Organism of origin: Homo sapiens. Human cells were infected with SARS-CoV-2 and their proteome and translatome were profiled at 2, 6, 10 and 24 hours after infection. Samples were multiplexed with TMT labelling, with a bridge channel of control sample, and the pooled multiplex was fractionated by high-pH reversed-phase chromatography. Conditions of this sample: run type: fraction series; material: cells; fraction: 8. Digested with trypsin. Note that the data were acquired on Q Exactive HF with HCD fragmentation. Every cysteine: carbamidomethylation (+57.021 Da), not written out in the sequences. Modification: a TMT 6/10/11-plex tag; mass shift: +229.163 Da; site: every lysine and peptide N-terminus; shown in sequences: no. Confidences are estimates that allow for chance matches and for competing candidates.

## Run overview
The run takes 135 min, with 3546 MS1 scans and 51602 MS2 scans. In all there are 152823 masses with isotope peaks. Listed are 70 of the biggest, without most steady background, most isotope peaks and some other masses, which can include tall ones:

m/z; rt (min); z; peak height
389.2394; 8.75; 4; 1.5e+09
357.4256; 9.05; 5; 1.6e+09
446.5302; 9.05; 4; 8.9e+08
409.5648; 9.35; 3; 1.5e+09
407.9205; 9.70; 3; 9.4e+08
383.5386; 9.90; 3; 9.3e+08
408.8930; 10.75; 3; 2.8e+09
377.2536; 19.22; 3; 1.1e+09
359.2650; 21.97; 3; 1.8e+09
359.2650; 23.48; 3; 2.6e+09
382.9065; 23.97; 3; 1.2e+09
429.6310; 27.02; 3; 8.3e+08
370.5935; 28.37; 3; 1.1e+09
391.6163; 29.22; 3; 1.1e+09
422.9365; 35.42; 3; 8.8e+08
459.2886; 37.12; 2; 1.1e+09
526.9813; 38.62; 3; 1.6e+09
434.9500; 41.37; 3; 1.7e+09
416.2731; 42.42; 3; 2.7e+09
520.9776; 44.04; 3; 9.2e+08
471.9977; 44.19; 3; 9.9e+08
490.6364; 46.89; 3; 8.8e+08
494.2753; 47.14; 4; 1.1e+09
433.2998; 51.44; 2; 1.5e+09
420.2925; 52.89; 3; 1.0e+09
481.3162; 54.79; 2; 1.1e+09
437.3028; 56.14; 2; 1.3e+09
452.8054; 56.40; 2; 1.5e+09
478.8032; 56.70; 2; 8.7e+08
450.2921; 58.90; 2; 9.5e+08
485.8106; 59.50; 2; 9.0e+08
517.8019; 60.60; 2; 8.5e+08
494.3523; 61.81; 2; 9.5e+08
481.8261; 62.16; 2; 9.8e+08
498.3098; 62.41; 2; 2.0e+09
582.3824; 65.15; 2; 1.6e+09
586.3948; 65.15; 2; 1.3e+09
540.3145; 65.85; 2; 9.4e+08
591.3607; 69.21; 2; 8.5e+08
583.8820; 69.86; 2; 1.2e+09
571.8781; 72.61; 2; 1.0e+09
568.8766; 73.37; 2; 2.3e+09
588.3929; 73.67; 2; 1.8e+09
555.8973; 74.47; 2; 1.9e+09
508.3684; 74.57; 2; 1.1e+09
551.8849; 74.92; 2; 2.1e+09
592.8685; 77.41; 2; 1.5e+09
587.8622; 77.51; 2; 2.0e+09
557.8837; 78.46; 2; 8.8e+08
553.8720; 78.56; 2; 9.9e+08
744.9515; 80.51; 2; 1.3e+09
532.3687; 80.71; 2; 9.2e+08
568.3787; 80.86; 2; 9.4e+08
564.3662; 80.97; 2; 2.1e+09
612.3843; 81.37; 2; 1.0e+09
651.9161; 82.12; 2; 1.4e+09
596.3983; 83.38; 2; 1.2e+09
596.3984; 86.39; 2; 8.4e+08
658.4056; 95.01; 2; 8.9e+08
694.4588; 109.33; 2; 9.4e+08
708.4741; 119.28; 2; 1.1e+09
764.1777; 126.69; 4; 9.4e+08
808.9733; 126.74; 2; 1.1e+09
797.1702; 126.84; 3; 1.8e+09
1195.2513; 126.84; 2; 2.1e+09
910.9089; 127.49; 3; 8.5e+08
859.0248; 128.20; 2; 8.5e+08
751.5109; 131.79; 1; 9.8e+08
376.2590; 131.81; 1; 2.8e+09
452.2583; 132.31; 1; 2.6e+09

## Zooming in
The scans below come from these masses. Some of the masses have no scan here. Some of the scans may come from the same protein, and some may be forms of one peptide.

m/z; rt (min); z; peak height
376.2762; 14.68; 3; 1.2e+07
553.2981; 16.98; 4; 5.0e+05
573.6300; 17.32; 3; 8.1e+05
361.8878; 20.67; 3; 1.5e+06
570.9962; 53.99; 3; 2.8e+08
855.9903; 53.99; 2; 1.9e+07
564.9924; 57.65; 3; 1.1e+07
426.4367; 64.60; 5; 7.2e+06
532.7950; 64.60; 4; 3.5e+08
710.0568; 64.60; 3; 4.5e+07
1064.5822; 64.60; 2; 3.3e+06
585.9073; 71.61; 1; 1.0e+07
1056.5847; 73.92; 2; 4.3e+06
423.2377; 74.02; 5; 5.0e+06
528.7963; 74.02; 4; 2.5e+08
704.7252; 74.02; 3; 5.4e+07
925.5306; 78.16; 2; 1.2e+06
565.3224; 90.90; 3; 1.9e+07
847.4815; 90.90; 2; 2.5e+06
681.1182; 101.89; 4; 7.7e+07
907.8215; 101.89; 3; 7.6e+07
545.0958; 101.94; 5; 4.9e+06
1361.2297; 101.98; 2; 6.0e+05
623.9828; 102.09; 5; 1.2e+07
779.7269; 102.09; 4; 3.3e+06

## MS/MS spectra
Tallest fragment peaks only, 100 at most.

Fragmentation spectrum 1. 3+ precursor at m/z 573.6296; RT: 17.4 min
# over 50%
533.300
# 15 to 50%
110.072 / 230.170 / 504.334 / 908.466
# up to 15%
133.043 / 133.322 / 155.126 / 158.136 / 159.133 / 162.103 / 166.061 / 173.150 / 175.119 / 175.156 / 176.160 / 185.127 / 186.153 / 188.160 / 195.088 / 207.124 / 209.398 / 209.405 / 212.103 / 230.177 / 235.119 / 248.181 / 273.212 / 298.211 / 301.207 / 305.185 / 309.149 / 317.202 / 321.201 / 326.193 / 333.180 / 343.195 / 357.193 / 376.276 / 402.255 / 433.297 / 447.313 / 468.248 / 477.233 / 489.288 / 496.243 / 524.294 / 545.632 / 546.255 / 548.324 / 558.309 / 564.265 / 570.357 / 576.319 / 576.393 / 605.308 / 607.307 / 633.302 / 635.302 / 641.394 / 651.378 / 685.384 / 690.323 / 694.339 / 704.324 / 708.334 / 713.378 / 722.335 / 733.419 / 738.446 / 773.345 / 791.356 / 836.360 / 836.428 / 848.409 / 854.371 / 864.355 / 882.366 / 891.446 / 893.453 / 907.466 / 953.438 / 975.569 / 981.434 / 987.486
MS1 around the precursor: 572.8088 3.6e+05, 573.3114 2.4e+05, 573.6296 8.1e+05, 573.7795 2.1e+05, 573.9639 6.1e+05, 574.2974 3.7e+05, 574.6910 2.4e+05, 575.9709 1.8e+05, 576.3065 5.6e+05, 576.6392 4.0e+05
Interpreted peaks:
110.07 imm(H)
133.04 imm(C(cam))
230.17 tag ion
317.20 b1
321.20 y4^2+
376.28 y1
447.31 y2
477.23 b2
504.33 y3
546.26 b3-H2O
564.27 b3
607.31 a4
635.30 b4
641.39 y4
694.34 a5
704.32 b5-H2O
722.34 b5
738.45 y5
854.37 a6
864.36 b6-H2O
882.37 b6
953.44 a7
981.43 b7
Likeliest peptide: SCSASCVPHGAK
Certainty: 99%
Runners-up: nothing close
From: Tyrosine-protein kinase ABL1 (ABL1, P00519)

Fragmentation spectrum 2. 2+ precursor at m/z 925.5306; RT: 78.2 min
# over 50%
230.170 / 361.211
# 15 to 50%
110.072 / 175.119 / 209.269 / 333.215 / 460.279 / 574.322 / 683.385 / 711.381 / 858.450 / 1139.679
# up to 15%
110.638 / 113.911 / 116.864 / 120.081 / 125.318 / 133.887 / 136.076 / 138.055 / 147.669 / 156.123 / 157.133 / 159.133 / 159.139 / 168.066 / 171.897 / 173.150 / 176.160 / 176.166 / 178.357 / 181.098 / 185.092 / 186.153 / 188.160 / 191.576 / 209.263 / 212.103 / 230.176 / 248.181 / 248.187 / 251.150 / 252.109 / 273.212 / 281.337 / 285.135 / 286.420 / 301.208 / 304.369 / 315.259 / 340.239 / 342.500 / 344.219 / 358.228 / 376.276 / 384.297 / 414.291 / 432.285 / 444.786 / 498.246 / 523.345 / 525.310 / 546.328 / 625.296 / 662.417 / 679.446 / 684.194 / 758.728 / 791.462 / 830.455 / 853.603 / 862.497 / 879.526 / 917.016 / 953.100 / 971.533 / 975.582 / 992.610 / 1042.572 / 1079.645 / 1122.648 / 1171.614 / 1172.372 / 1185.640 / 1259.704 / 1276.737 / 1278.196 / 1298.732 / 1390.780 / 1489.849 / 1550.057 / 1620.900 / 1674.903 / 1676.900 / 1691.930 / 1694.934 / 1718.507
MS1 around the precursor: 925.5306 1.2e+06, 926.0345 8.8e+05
Interpreted peaks:
110.07 imm(H)
120.08 imm(F)
175.12 y1
230.17 tag ion
252.11 int(NH)
285.14 int(HF)
333.22 a1
361.21 b1
432.29 a2
460.28 b2
498.25 int(VNHF)
546.33 a3
574.32 b3
662.42 y3-NH3
679.45 y3
683.39 a4
711.38 b4
791.46 y4-NH3
830.46 a5
858.45 b5
862.50 y5-NH3
879.53 y5
917.02 prec-NH3^2+
971.53 b6
975.58 y6-NH3
992.61 y6
1042.57 b7
1122.65 y7-NH3
1139.68 y7
1171.61 b8
1259.70 y8-NH3
1276.74 y8
1390.78 y9
1489.85 y10
Likeliest peptide: MVNHFIAEFKR
Certainty: 99%
Runners-up: nothing close
From: Heat shock cognate 71 kDa protein (HSPA8, P11142)

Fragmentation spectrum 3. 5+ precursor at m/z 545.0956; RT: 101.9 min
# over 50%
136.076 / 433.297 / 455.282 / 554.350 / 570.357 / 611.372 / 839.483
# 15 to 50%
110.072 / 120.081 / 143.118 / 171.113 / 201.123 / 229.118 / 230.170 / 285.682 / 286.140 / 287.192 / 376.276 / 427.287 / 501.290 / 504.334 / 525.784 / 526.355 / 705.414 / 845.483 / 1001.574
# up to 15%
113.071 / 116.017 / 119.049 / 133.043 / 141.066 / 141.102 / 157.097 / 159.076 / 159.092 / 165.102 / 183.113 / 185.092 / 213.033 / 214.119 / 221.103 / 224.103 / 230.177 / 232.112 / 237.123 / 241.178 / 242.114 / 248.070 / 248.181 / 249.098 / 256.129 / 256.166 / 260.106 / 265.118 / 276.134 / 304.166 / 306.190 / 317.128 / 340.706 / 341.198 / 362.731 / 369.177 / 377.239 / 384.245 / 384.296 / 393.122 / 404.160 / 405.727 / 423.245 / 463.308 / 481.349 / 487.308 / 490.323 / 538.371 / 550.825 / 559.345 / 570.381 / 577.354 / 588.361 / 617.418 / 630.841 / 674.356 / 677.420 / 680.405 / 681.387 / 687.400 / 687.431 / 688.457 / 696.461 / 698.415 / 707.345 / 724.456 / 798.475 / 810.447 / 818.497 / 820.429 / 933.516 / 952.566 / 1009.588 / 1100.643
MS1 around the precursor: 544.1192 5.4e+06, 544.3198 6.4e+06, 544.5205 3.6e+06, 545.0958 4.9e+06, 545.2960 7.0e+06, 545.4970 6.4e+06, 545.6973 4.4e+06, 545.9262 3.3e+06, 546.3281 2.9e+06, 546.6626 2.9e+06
Interpreted peaks:
110.07 imm(H)
120.08 imm(F)
133.04 imm(C(cam))
136.08 imm(Y)
141.07 int(GT-H2O)
143.12 int(AV-CO)
157.10 int(VG)
159.08 int(GT)
171.11 int(AV)
201.12 int(ID-CO)
229.12 int(ID)
230.17 tag ion
232.11 int(CV-CO)
237.12 int(TY-CO)
248.07 int(SC)
256.17 int(VGV)
260.11 int(CV)
265.12 int(TY)
276.13 int(FQ)
285.68 y3^2+
286.14 int(GID)
287.19 b1
304.17 int(GVF)
317.13 int(CVG)
341.20 y4-NH3^2+
376.28 y1
384.25 b2
404.16 int(SCVG)
423.25 y5^2+
427.29 a3
433.30 y2
455.28 b3
501.29 y7^2+
526.36 a4
550.83 y8^2+
554.35 b4
570.36 y3
611.37 b5
630.84 y9^2+
674.36 y10^2+
680.41 y4-H2O
681.39 y4-NH3
696.46 a6
698.42 y4
724.46 b6
839.48 b7
845.48 y5
952.57 b8
1001.57 y7
1009.59 b9
1100.64 y8
Likeliest peptide: GPAVGIDLGTTYSCVGVFQHGK
Certainty: 99%
Runners-up: nothing close
From: Heat shock cognate 71 kDa protein (HSPA8, P11142)

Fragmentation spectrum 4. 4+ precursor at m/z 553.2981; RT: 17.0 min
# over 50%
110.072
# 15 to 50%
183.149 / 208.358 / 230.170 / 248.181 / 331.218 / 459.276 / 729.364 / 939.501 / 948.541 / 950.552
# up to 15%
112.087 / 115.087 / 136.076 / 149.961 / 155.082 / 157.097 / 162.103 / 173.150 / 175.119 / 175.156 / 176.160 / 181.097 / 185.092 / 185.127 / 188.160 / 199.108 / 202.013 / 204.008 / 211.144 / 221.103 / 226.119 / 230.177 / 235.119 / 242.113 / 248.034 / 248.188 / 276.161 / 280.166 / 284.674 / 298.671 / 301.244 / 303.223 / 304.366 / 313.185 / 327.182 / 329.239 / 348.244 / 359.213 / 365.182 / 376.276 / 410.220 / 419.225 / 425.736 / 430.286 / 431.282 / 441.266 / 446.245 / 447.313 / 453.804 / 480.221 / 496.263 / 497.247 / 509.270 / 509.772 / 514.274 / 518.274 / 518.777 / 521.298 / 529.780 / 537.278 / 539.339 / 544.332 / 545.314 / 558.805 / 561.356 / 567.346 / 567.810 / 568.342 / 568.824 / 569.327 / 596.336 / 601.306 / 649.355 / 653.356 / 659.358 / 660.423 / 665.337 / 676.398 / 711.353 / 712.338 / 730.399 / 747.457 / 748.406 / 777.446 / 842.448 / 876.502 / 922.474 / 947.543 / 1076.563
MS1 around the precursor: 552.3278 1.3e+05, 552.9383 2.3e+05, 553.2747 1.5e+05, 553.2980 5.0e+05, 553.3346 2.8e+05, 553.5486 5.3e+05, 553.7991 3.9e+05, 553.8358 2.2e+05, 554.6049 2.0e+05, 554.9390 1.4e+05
Interpreted peaks:
110.07 imm(H)
112.09 imm(R-NH3)
155.08 int(GP)
157.10 int(PS-CO)
175.12 y1
181.10 int(PT-H2O)
183.15 int(PI-CO)
185.09 int(PS)
199.11 int(PT)
211.14 int(PI)
226.12 int(PQ)
230.17 tag ion
235.12 int(HP)
242.11 int(GPS)
298.67 b3^2+
303.22 a1
327.18 b4^2+
331.22 b1
365.18 y6^2+
410.22 b6-H2O^2+
419.23 b6^2+
431.28 a2
441.27 b2-H2O
459.28 b2
496.26 y4-H2O
497.25 y4-NH3
509.27 b8-H2O^2+
509.77 b8-H2O^2+ iso1
514.27 y4
518.27 b8^2+
529.78 y9-H2O^2+
558.81 b9-H2O^2+
567.81 b9^2+
568.34 a3
596.34 b3
601.31 y5
653.36 b4
711.35 y6-H2O
712.34 y6-NH3
729.36 y6
842.45 y7
922.47 y8-NH3
939.50 y8
1076.56 y9
Likeliest peptide: TQHGPSPTVHPIQSPQNR
Certainty: 99%
Runners-up: nothing close
From: Cytosolic arginine sensor for mTORC1 subunit 1 (CASTOR1, Q8WTX7)

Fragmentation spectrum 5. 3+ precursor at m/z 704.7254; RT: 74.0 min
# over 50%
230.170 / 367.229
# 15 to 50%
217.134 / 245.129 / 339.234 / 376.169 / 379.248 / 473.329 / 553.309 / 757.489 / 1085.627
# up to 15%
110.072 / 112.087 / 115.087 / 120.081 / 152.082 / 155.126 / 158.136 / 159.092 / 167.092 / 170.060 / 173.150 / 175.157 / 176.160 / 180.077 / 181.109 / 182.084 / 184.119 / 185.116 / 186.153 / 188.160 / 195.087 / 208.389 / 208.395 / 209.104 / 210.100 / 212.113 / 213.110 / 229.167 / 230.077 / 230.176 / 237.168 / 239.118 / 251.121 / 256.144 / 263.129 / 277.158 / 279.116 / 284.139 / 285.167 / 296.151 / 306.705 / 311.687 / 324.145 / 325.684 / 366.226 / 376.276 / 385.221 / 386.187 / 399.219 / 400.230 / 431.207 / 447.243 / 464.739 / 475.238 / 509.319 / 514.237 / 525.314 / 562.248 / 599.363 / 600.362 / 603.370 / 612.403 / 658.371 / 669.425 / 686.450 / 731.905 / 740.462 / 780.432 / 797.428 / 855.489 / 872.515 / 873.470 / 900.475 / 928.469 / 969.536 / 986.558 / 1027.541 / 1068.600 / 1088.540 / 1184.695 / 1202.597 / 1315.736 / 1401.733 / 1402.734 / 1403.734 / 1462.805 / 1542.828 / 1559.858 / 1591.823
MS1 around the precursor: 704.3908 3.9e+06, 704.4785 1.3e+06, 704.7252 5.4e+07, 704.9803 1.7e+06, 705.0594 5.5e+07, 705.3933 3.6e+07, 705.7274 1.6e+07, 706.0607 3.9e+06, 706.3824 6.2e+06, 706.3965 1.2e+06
Interpreted peaks:
110.07 imm(H)
112.09 imm(R-NH3)
120.08 imm(F)
159.09 imm(W)
184.12 b1^2+
217.13 int(PF-CO)
230.08 int(ND)
230.17 tag ion
237.17 y2^2+
245.13 int(PF)
251.12 int(FM-CO)
256.14 int(WP-CO)
277.16 b2^2+
279.12 int(FM)
284.14 int(WP)
285.17 int(AGR)
306.71 y3-NH3^2+
325.68 b3^2+
339.23 a1
367.23 b1
376.17 int(PFM)
376.28 y1
379.25 y5^2+
399.22 b4^2+
431.21 int(WPF)
464.74 b5^2+
473.33 y2
475.24 int(PFMV)
525.31 a2
553.31 b2
562.25 int(WPFM)
612.40 y3-NH3
658.37 y10^2+
669.43 y4-NH3
686.45 y4
731.91 y11^2+
740.46 y5-NH3
757.49 y5
780.43 y12^2+
797.43 b4
855.49 y6-NH3
872.52 y6
873.47 y13^2+
900.48 a5
928.47 b5
969.54 y7-NH3
986.56 y7
1027.54 b6
1068.60 y8-NH3
1085.63 y8
1184.70 y9
1315.74 y10
1462.81 y11
1542.83 y12-NH3
1559.86 y12
Likeliest peptide: HWPFMVVNDAGRPK
Certainty: 99%
Runners-up: nothing close
From: Heat shock cognate 71 kDa protein (HSPA8, P11142)

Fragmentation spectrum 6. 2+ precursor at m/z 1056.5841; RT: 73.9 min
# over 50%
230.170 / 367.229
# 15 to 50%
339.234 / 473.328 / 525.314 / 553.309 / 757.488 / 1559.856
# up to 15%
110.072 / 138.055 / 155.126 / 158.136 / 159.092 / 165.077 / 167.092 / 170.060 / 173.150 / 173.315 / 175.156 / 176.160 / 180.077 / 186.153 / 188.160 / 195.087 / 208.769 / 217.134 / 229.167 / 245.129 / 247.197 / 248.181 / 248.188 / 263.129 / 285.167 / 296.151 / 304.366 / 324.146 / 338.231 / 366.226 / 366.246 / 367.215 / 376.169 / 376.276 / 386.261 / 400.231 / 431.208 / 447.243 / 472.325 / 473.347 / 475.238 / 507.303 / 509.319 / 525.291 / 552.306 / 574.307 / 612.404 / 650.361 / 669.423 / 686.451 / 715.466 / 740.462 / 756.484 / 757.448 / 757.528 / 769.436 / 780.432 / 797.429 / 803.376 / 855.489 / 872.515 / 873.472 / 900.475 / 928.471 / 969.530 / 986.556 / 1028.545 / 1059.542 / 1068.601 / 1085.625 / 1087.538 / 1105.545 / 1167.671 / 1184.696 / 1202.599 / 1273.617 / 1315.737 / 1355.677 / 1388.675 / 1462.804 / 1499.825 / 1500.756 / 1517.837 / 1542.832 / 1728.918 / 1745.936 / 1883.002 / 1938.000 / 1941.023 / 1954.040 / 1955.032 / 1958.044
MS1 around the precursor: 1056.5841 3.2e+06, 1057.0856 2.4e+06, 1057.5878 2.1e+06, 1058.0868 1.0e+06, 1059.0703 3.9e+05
Same neutral mass as scan 5, in a different charge state and at about the same time. Recurring here: scan 5's y7, y8, y9, y10, y11, y12, y12^2+ and y13^2+.
Interpreted peaks:
110.07 imm(H)
159.09 imm(W)
217.13 int(PF-CO)
230.17 tag ion
245.13 int(PF)
285.17 int(AGR)
339.23 a1
367.23 b1
376.17 int(PFM)
376.28 y1
431.21 int(WPF)
473.33 y2
475.24 int(PFMV)
525.31 a2
553.31 b2
574.31 int(PFMVV)
612.40 y3-NH3
650.36 b3
669.42 y4-NH3
686.45 y4
740.46 y5-NH3
757.49 y5
769.44 a4
780.43 y12^2+
797.43 b4
855.49 y6-NH3
872.52 y6
873.47 y13^2+
900.48 a5
928.47 b5
969.53 y7-NH3
986.56 y7
1068.60 y8-NH3
1085.63 y8
1167.67 y9-NH3
1184.70 y9
1315.74 y10
1355.68 b9
1462.80 y11
1542.83 y12-NH3
1559.86 y12
1728.92 y13-NH3
1745.94 y13
Likeliest peptide: HWPFMVVNDAGRPK
Certainty: 99%
Runners-up: nothing close
From: Heat shock cognate 71 kDa protein (HSPA8, P11142)

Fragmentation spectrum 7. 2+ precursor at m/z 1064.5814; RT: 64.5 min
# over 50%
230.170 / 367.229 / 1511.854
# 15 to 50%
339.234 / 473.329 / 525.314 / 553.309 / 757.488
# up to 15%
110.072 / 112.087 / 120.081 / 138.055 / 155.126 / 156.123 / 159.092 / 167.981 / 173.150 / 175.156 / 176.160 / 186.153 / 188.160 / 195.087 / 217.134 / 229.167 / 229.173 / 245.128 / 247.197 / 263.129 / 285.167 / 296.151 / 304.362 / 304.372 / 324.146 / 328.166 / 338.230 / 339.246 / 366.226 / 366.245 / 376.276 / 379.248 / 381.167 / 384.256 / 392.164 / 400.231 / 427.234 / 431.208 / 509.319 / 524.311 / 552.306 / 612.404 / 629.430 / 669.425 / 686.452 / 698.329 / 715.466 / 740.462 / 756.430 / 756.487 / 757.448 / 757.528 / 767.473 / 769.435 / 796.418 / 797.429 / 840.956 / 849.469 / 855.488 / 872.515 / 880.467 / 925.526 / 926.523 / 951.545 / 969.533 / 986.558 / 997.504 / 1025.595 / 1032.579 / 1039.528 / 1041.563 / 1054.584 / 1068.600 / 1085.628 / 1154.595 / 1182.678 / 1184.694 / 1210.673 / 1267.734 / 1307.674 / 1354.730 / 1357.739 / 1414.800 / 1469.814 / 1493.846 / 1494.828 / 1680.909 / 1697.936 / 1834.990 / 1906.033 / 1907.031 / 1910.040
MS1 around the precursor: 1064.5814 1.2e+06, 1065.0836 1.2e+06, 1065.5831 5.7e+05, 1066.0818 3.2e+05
Compared with scan 5, the neutral mass is about 15.99 Da heavier. The peaks in common include that scan's y1, y2, y4, y5, y6, y7, y8 and y9.
Interpreted peaks:
110.07 imm(H)
112.09 imm(R-NH3)
120.08 imm(F)
159.09 imm(W)
217.13 int(PF-CO)
230.17 tag ion
245.13 int(PF)
285.17 int(AGR)
339.23 a1
367.23 b1
376.28 y1
392.16 int(PFM(ox))
431.21 int(WPF)
473.33 y2
525.31 a2
553.31 b2
612.40 y3-NH3
629.43 y3
669.43 y4-NH3
686.45 y4
740.46 y5-NH3
757.49 y5
769.44 a4
797.43 b4
855.49 y6-NH3
872.52 y6
880.47 b5-CH4SO
969.53 y7-NH3
986.56 y7
1032.58 prec-CH4SO^2+
1068.60 y8-NH3
1085.63 y8
1184.69 y9
1267.73 y10-CH4SO
1307.67 b9-CH4SO
1414.80 y11-CH4SO
1511.85 y12-CH4SO
1697.94 y13-CH4SO
Likeliest peptide: HWPFM(ox)VVNDAGRPK
Certainty: 99%
Runners-up: nothing close
From: Heat shock cognate 71 kDa protein (HSPA8, P11142)

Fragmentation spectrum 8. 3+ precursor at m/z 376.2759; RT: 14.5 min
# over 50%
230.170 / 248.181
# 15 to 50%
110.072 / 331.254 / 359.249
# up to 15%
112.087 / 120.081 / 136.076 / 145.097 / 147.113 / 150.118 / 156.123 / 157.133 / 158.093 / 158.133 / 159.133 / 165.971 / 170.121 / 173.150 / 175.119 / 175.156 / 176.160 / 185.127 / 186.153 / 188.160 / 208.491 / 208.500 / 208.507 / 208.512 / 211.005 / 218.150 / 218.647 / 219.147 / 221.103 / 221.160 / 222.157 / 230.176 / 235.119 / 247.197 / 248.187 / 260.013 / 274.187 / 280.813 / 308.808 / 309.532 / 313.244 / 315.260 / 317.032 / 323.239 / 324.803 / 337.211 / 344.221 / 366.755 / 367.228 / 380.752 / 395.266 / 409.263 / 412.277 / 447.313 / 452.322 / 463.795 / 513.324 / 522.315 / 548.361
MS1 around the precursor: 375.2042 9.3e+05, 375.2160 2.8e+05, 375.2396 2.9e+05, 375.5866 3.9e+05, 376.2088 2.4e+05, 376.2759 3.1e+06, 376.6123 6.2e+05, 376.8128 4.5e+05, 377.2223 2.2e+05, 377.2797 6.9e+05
Interpreted peaks: none
Likeliest peptide: unknown

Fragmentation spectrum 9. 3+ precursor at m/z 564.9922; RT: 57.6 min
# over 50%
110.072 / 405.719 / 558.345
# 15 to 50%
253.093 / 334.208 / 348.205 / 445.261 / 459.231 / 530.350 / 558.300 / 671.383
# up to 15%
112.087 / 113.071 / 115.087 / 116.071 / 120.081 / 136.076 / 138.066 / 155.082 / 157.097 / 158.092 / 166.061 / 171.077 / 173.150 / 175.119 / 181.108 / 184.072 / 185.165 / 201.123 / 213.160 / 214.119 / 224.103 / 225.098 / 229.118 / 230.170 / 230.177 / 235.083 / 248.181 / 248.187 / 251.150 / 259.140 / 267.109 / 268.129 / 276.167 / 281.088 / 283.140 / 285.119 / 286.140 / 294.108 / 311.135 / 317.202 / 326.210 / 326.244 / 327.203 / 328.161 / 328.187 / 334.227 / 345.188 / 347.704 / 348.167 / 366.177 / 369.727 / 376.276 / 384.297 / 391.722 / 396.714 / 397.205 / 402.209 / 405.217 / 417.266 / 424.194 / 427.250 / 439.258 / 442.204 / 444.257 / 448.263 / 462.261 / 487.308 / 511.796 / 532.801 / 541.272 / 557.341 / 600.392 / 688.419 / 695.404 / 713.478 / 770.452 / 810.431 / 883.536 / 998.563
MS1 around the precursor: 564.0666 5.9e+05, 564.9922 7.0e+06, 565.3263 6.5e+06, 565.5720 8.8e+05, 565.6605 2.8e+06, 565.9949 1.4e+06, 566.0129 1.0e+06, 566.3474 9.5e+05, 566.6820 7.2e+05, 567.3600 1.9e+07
Interpreted peaks:
110.07 imm(H)
112.09 imm(R-NH3)
157.10 int(VG)
158.09 y1-NH3
166.06 int(GGS(-h2o)-H2O)
171.08 int(S(-h2o)T)
175.12 y1
184.07 int(GGS(-h2o))
185.17 int(IV-CO)
201.12 int(DI-CO)
213.16 int(IV)
214.12 int(VGG)
225.10 int(HD-CO)
229.12 int(DI)
230.17 tag ion
251.15 int(IH)
253.09 int(HD)
259.14 y2-NH3
276.17 y2
283.14 int(VGGS(-h2o))
285.12 int(GGS(-h2o)T)
317.20 b1
326.24 int(IVL)
327.20 int(LVGG)
328.16 y3-NH3
328.19 int(DIV)
345.19 y3
348.21 b4^2+
366.18 int(IHD)
396.71 b5-H2O^2+
397.21 b5-NH3^2+
402.21 y4
405.72 b5^2+
417.27 a2
427.25 b2-H2O
442.20 y5-NH3
445.26 b2
459.23 y5
462.26 b6^2+
511.80 b7^2+
530.35 a3
541.27 y6-NH3
558.30 y6
558.35 b3
671.38 y7
695.40 b4
770.45 y8
810.43 b5
883.54 y9
998.56 y10
Likeliest peptide: SQIHDIVLVGGS(-h2o)TR
Certainty: 90%
Runners-up: nothing close
From: Heat shock cognate 71 kDa protein (HSPA8, P11142)

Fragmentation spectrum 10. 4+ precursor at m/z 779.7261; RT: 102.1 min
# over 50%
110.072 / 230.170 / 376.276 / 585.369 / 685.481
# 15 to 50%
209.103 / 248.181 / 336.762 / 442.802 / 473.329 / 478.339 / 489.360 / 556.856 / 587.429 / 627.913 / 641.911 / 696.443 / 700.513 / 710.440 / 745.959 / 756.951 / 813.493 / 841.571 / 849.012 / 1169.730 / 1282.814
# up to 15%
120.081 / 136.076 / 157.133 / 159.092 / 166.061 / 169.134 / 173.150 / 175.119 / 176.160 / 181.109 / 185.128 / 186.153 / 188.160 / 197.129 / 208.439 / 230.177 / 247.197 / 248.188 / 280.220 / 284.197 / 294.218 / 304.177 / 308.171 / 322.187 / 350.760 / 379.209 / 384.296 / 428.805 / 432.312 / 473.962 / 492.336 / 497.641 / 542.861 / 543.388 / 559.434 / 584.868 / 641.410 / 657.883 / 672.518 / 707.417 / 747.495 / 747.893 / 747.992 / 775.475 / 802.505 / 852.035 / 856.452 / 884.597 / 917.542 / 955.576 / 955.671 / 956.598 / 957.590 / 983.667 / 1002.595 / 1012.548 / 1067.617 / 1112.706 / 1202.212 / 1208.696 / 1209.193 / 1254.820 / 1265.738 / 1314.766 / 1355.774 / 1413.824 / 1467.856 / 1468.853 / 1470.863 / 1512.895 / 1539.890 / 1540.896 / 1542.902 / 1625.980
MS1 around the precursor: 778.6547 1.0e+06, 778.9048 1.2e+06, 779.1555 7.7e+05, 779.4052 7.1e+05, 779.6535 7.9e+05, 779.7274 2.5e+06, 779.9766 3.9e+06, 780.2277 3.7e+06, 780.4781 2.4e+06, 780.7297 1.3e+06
Interpreted peaks:
110.07 imm(H)
157.13 int(AI-CO)
169.13 int(VP-CO)
181.11 int(HA-CO)
185.13 int(AI)
197.13 int(VP)
209.10 int(HA)
230.17 tag ion
284.20 int(AIV)
294.22 b1^2+
308.17 int(GLH)
322.19 int(LHA)
350.76 b2^2+
376.28 y1
379.21 int(GLHA)
442.80 b4^2+
473.96 b9^3+
489.36 y2
492.34 b5^2+
497.64 b10^3+
556.86 b6^2+
559.43 a1
585.37 b7^2+
587.43 b1
641.91 b8^2+
657.88 y10^2+
672.52 a2
685.48 y4
700.51 b2
707.42 y11^2+
710.44 b9^2+
745.96 b10^2+
756.95 y12^2+
775.48 prec-NH3^4+
802.51 b11^2+
813.49 y13^2+
841.57 y6
849.01 y14^2+
852.04 b12^2+
884.60 b4
917.54 y15^2+
955.67 a5
956.60 y7
983.67 b5
1002.60 b15^2+
1112.71 b6
1169.73 b7
1208.70 y21^2+
1209.19 y21^2+ iso1
1254.82 a8
1282.81 b8
1314.77 y10
1413.82 y11
1512.90 y12
1625.98 y13
Likeliest peptide: KLPSVEGLHAIVVSDRDGVPVIK
Certainty: 99%
Runners-up: nothing close
From: Ragulator complex protein LAMTOR3 (LAMTOR3, Q9UHA4)

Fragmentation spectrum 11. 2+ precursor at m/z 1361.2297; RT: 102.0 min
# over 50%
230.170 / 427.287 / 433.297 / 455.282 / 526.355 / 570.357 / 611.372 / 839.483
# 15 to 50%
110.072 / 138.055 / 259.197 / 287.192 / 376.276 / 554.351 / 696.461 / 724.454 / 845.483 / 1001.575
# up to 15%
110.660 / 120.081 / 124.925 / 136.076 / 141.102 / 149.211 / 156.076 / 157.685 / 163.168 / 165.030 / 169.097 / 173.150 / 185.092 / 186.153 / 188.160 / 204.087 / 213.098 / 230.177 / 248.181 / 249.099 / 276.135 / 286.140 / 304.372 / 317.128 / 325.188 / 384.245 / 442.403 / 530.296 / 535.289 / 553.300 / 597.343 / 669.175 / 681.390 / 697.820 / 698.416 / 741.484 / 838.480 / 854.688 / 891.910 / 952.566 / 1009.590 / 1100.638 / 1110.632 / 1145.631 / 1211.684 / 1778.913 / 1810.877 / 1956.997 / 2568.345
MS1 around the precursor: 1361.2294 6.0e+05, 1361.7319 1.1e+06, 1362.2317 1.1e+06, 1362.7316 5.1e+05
Same neutral mass as scan 3, at another charge and at about the same time. Recurring here: scan 3's b9, y1, y2, y3, y4, y5, y7 and y8.
Interpreted peaks:
110.07 imm(H)
120.08 imm(F)
136.08 imm(Y)
141.10 int(PA-CO)
169.10 int(PA)
230.17 tag ion
259.20 a1
276.14 int(FQ)
286.14 int(GID)
287.19 b1
317.13 int(CVG)
325.19 int(PAVG)
376.28 y1
384.25 b2
427.29 a3
433.30 y2
455.28 b3
526.36 a4
553.30 int(PAVGID)
554.35 b4
570.36 y3
611.37 b5
681.39 y4-NH3
696.46 a6
698.42 y4
724.45 b6
839.48 b7
845.48 y5
952.57 b8
1001.58 y7
1009.59 b9
1100.64 y8
1110.63 b10
1211.68 b11
Likeliest peptide: GPAVGIDLGTTYSCVGVFQHGK
Certainty: 99%
Runners-up: nothing close
From: Heat shock cognate 71 kDa protein (HSPA8, P11142)

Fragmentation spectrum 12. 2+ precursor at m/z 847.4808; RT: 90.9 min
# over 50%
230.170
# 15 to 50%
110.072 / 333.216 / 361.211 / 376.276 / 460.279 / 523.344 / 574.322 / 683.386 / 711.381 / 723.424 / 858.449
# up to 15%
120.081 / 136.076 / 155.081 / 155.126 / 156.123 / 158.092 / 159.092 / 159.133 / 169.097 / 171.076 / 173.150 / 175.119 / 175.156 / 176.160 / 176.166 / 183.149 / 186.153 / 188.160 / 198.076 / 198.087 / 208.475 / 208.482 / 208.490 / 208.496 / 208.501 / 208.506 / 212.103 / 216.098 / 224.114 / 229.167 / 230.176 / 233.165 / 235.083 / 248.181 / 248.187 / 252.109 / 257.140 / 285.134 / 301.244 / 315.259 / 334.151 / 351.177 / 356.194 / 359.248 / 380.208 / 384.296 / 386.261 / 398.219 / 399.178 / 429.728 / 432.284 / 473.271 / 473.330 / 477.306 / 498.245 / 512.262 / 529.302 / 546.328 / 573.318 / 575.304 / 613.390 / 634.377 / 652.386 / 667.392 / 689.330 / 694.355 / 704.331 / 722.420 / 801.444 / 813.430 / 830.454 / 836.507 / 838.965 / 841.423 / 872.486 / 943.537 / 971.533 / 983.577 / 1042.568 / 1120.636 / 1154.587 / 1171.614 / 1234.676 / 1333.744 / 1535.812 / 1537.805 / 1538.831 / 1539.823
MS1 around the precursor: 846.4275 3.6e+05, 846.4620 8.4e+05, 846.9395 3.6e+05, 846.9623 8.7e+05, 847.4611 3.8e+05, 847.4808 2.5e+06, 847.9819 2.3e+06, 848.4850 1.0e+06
Relative to scan 2, the neutral mass is about 156.10 Da lighter. Recurring here: that scan's b1, b2, b3, b4, b5, b6, b7 and b8. Shifted by that mass: that scan's y3 to 523.34 (y2 here), y5 to 723.42 (y4 here), y6 to 836.51 (y5 here), y7 to 983.58 (y6 here), y8 to 1120.64 (y7 here).
Interpreted peaks:
110.07 imm(H)
120.08 imm(F)
224.11 int(NH-CO)
230.17 tag ion
252.11 int(NH)
257.14 int(HF-CO)
285.13 int(HF)
333.22 a1
351.18 int(VNH)
359.25 y1-NH3
361.21 b1
376.28 y1
398.22 int(HFI)
399.18 int(NHF)
429.73 b5^2+
432.28 a2
460.28 b2
498.25 int(VNHF)
512.26 int(NHFI)
523.34 y2
546.33 a3
574.32 b3
634.38 y3-H2O
652.39 y3
683.39 a4
694.36 b4-NH3
711.38 b4
723.42 y4
830.45 a5
836.51 y5
838.97 prec-NH3^2+
841.42 b5-NH3
858.45 b5
943.54 a6
971.53 b6
983.58 y6
1042.57 b7
1120.64 y7
1154.59 b8-NH3
1171.61 b8
1234.68 y8
1333.74 y9
Likeliest peptide: MVNHFIAEFK
Certainty: 99%
Runners-up: nothing close
From: Heat shock cognate 71 kDa protein (HSPA8, P11142)

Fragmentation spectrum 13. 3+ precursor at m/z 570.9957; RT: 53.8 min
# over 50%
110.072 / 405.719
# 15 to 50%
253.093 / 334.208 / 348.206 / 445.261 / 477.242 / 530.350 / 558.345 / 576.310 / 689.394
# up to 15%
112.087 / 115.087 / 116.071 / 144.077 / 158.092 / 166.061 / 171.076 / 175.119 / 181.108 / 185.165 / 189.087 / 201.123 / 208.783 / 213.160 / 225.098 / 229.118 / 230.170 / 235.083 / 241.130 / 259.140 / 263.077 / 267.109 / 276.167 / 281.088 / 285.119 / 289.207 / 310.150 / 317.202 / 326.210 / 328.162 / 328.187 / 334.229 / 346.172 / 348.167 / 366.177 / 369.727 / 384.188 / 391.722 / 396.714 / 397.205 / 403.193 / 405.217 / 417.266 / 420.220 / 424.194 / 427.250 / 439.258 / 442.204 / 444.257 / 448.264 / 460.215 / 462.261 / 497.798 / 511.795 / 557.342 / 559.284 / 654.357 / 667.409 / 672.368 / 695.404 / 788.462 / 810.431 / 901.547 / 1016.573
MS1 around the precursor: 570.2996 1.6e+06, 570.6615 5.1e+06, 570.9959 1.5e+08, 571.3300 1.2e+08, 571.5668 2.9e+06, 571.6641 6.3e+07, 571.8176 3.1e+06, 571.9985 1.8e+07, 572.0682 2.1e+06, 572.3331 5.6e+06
Compared with scan 9, the neutral mass is about 18.01 Da heavier. Recurring here: scan 9's b4, b4^2+, b5, b5^2+, b6^2+, b7^2+, y1 and y2. Shifted by that mass: scan 9's y4 to 420.22, y5 to 477.24, y6 to 576.31, y7 to 689.39, y8 to 788.46.
Interpreted peaks:
110.07 imm(H)
112.09 imm(R-NH3)
158.09 y1-NH3
171.08 int(ST-H2O)
175.12 y1
185.17 int(IV-CO)
189.09 int(ST)
201.12 int(DI-CO)
213.16 int(IV)
225.10 int(HD-CO)
229.12 int(DI)
230.17 tag ion
253.09 int(HD)
259.14 y2-NH3
276.17 y2
289.21 a1
317.20 b1
328.19 int(DIV)
346.17 y3-NH3
348.21 b4^2+
366.18 int(IHD)
396.71 b5-H2O^2+
397.21 b5-NH3^2+
403.19 y4-NH3
405.72 b5^2+
417.27 a2
420.22 y4
427.25 b2-H2O
445.26 b2
460.22 y5-NH3
462.26 b6^2+
477.24 y5
511.80 b7^2+
530.35 a3
558.35 b3
559.28 y6-NH3
576.31 y6
667.41 a4
672.37 y7-NH3
689.39 y7
695.40 b4
788.46 y8
810.43 b5
901.55 y9
1016.57 y10
Likeliest peptide: SQIHDIVLVGGSTR
Certainty: 99%
Runners-up: nothing close
From: Heat shock cognate 71 kDa protein (HSPA8, P11142)

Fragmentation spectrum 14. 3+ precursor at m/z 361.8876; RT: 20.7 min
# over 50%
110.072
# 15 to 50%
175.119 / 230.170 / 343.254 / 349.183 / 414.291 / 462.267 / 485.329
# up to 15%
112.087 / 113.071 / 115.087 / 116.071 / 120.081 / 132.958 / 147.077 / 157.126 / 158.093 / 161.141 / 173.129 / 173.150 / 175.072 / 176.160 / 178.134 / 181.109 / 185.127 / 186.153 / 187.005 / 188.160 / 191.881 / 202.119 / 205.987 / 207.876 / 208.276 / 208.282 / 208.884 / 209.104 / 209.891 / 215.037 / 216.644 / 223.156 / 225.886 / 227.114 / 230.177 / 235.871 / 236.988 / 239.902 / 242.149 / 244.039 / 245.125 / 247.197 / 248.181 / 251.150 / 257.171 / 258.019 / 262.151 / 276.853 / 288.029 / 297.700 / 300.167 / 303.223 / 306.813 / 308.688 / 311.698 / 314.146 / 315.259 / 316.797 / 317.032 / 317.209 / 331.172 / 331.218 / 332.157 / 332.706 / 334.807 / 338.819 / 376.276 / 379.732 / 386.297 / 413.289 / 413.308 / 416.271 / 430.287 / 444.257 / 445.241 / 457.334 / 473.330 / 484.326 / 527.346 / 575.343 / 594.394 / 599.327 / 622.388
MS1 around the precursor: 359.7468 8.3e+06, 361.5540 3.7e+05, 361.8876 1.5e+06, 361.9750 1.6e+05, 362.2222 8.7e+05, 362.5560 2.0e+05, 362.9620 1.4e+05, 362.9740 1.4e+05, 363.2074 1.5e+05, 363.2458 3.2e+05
Interpreted peaks:
110.07 imm(H)
112.09 imm(R-NH3)
147.08 int(SS-CO)
158.09 y1-NH3
175.07 int(SS)
175.12 y1
181.11 int(AH-CO)
209.10 int(AH)
223.16 int(HL-CO)
230.17 tag ion
245.13 y2-NH3
251.15 int(HL)
262.15 y2
300.17 y5^2+
311.70 b4^2+
315.26 a1
331.17 y3-H2O
332.16 y3-NH3
343.25 b1
349.18 y3
386.30 a2
414.29 b2
444.26 y4-H2O
445.24 y4-NH3
457.33 a3
462.27 y4
485.33 b3
594.39 a4
599.33 y5
622.39 b4
Likeliest peptide: LAAHLSSR
Certainty: 99%
Runners-up: nothing close
From: Cyclin-dependent kinase inhibitor 3 (CDKN3, Q16667)

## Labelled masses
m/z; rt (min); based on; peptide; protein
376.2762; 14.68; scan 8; not assigned; -
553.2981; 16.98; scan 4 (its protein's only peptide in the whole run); TQHGPSPTVHPIQSPQNR; CASTOR1 (rests on one peptide)
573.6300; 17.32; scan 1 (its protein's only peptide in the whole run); SCSASCVPHGAK; ABL1 (rests on one peptide)
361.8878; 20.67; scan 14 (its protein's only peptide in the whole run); LAAHLSSR; CDKN3 (rests on one peptide)
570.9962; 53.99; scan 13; SQIHDIVLVGGSTR; HSPA8
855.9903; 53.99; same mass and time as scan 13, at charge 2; SQIHDIVLVGGSTR; HSPA8
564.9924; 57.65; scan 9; SQIHDIVLVGGS(-h2o)TR; HSPA8
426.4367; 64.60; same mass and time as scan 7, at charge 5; HWPFM(ox)VVNDAGRPK; HSPA8
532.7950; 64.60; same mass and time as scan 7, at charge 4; HWPFM(ox)VVNDAGRPK; HSPA8
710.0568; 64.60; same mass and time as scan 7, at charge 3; HWPFM(ox)VVNDAGRPK; HSPA8
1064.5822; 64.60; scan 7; HWPFM(ox)VVNDAGRPK; HSPA8
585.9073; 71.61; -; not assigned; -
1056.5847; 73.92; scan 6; HWPFMVVNDAGRPK; HSPA8
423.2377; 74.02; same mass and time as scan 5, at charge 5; HWPFMVVNDAGRPK; HSPA8
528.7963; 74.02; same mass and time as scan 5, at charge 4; HWPFMVVNDAGRPK; HSPA8
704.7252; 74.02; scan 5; HWPFMVVNDAGRPK; HSPA8
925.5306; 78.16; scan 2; MVNHFIAEFKR; HSPA8
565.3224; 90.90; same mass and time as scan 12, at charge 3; MVNHFIAEFK; HSPA8
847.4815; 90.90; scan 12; MVNHFIAEFK; HSPA8
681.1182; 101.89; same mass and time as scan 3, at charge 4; GPAVGIDLGTTYSCVGVFQHGK; HSPA8
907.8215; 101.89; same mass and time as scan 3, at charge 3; GPAVGIDLGTTYSCVGVFQHGK; HSPA8
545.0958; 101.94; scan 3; GPAVGIDLGTTYSCVGVFQHGK; HSPA8
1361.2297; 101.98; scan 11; GPAVGIDLGTTYSCVGVFQHGK; HSPA8
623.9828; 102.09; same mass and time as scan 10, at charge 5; KLPSVEGLHAIVVSDRDGVPVIK; LAMTOR3
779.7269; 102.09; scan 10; KLPSVEGLHAIVVSDRDGVPVIK; LAMTOR3

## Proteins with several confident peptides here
- Scans 2, 3, 5, 6, 7, 9, 11, 12 and 13: 5 peptides of Heat shock cognate 71 kDa protein (HSPA8, P11142). These scans cover residues 4-25, 89-102, 237-247 and 329-342 of its 646 residues.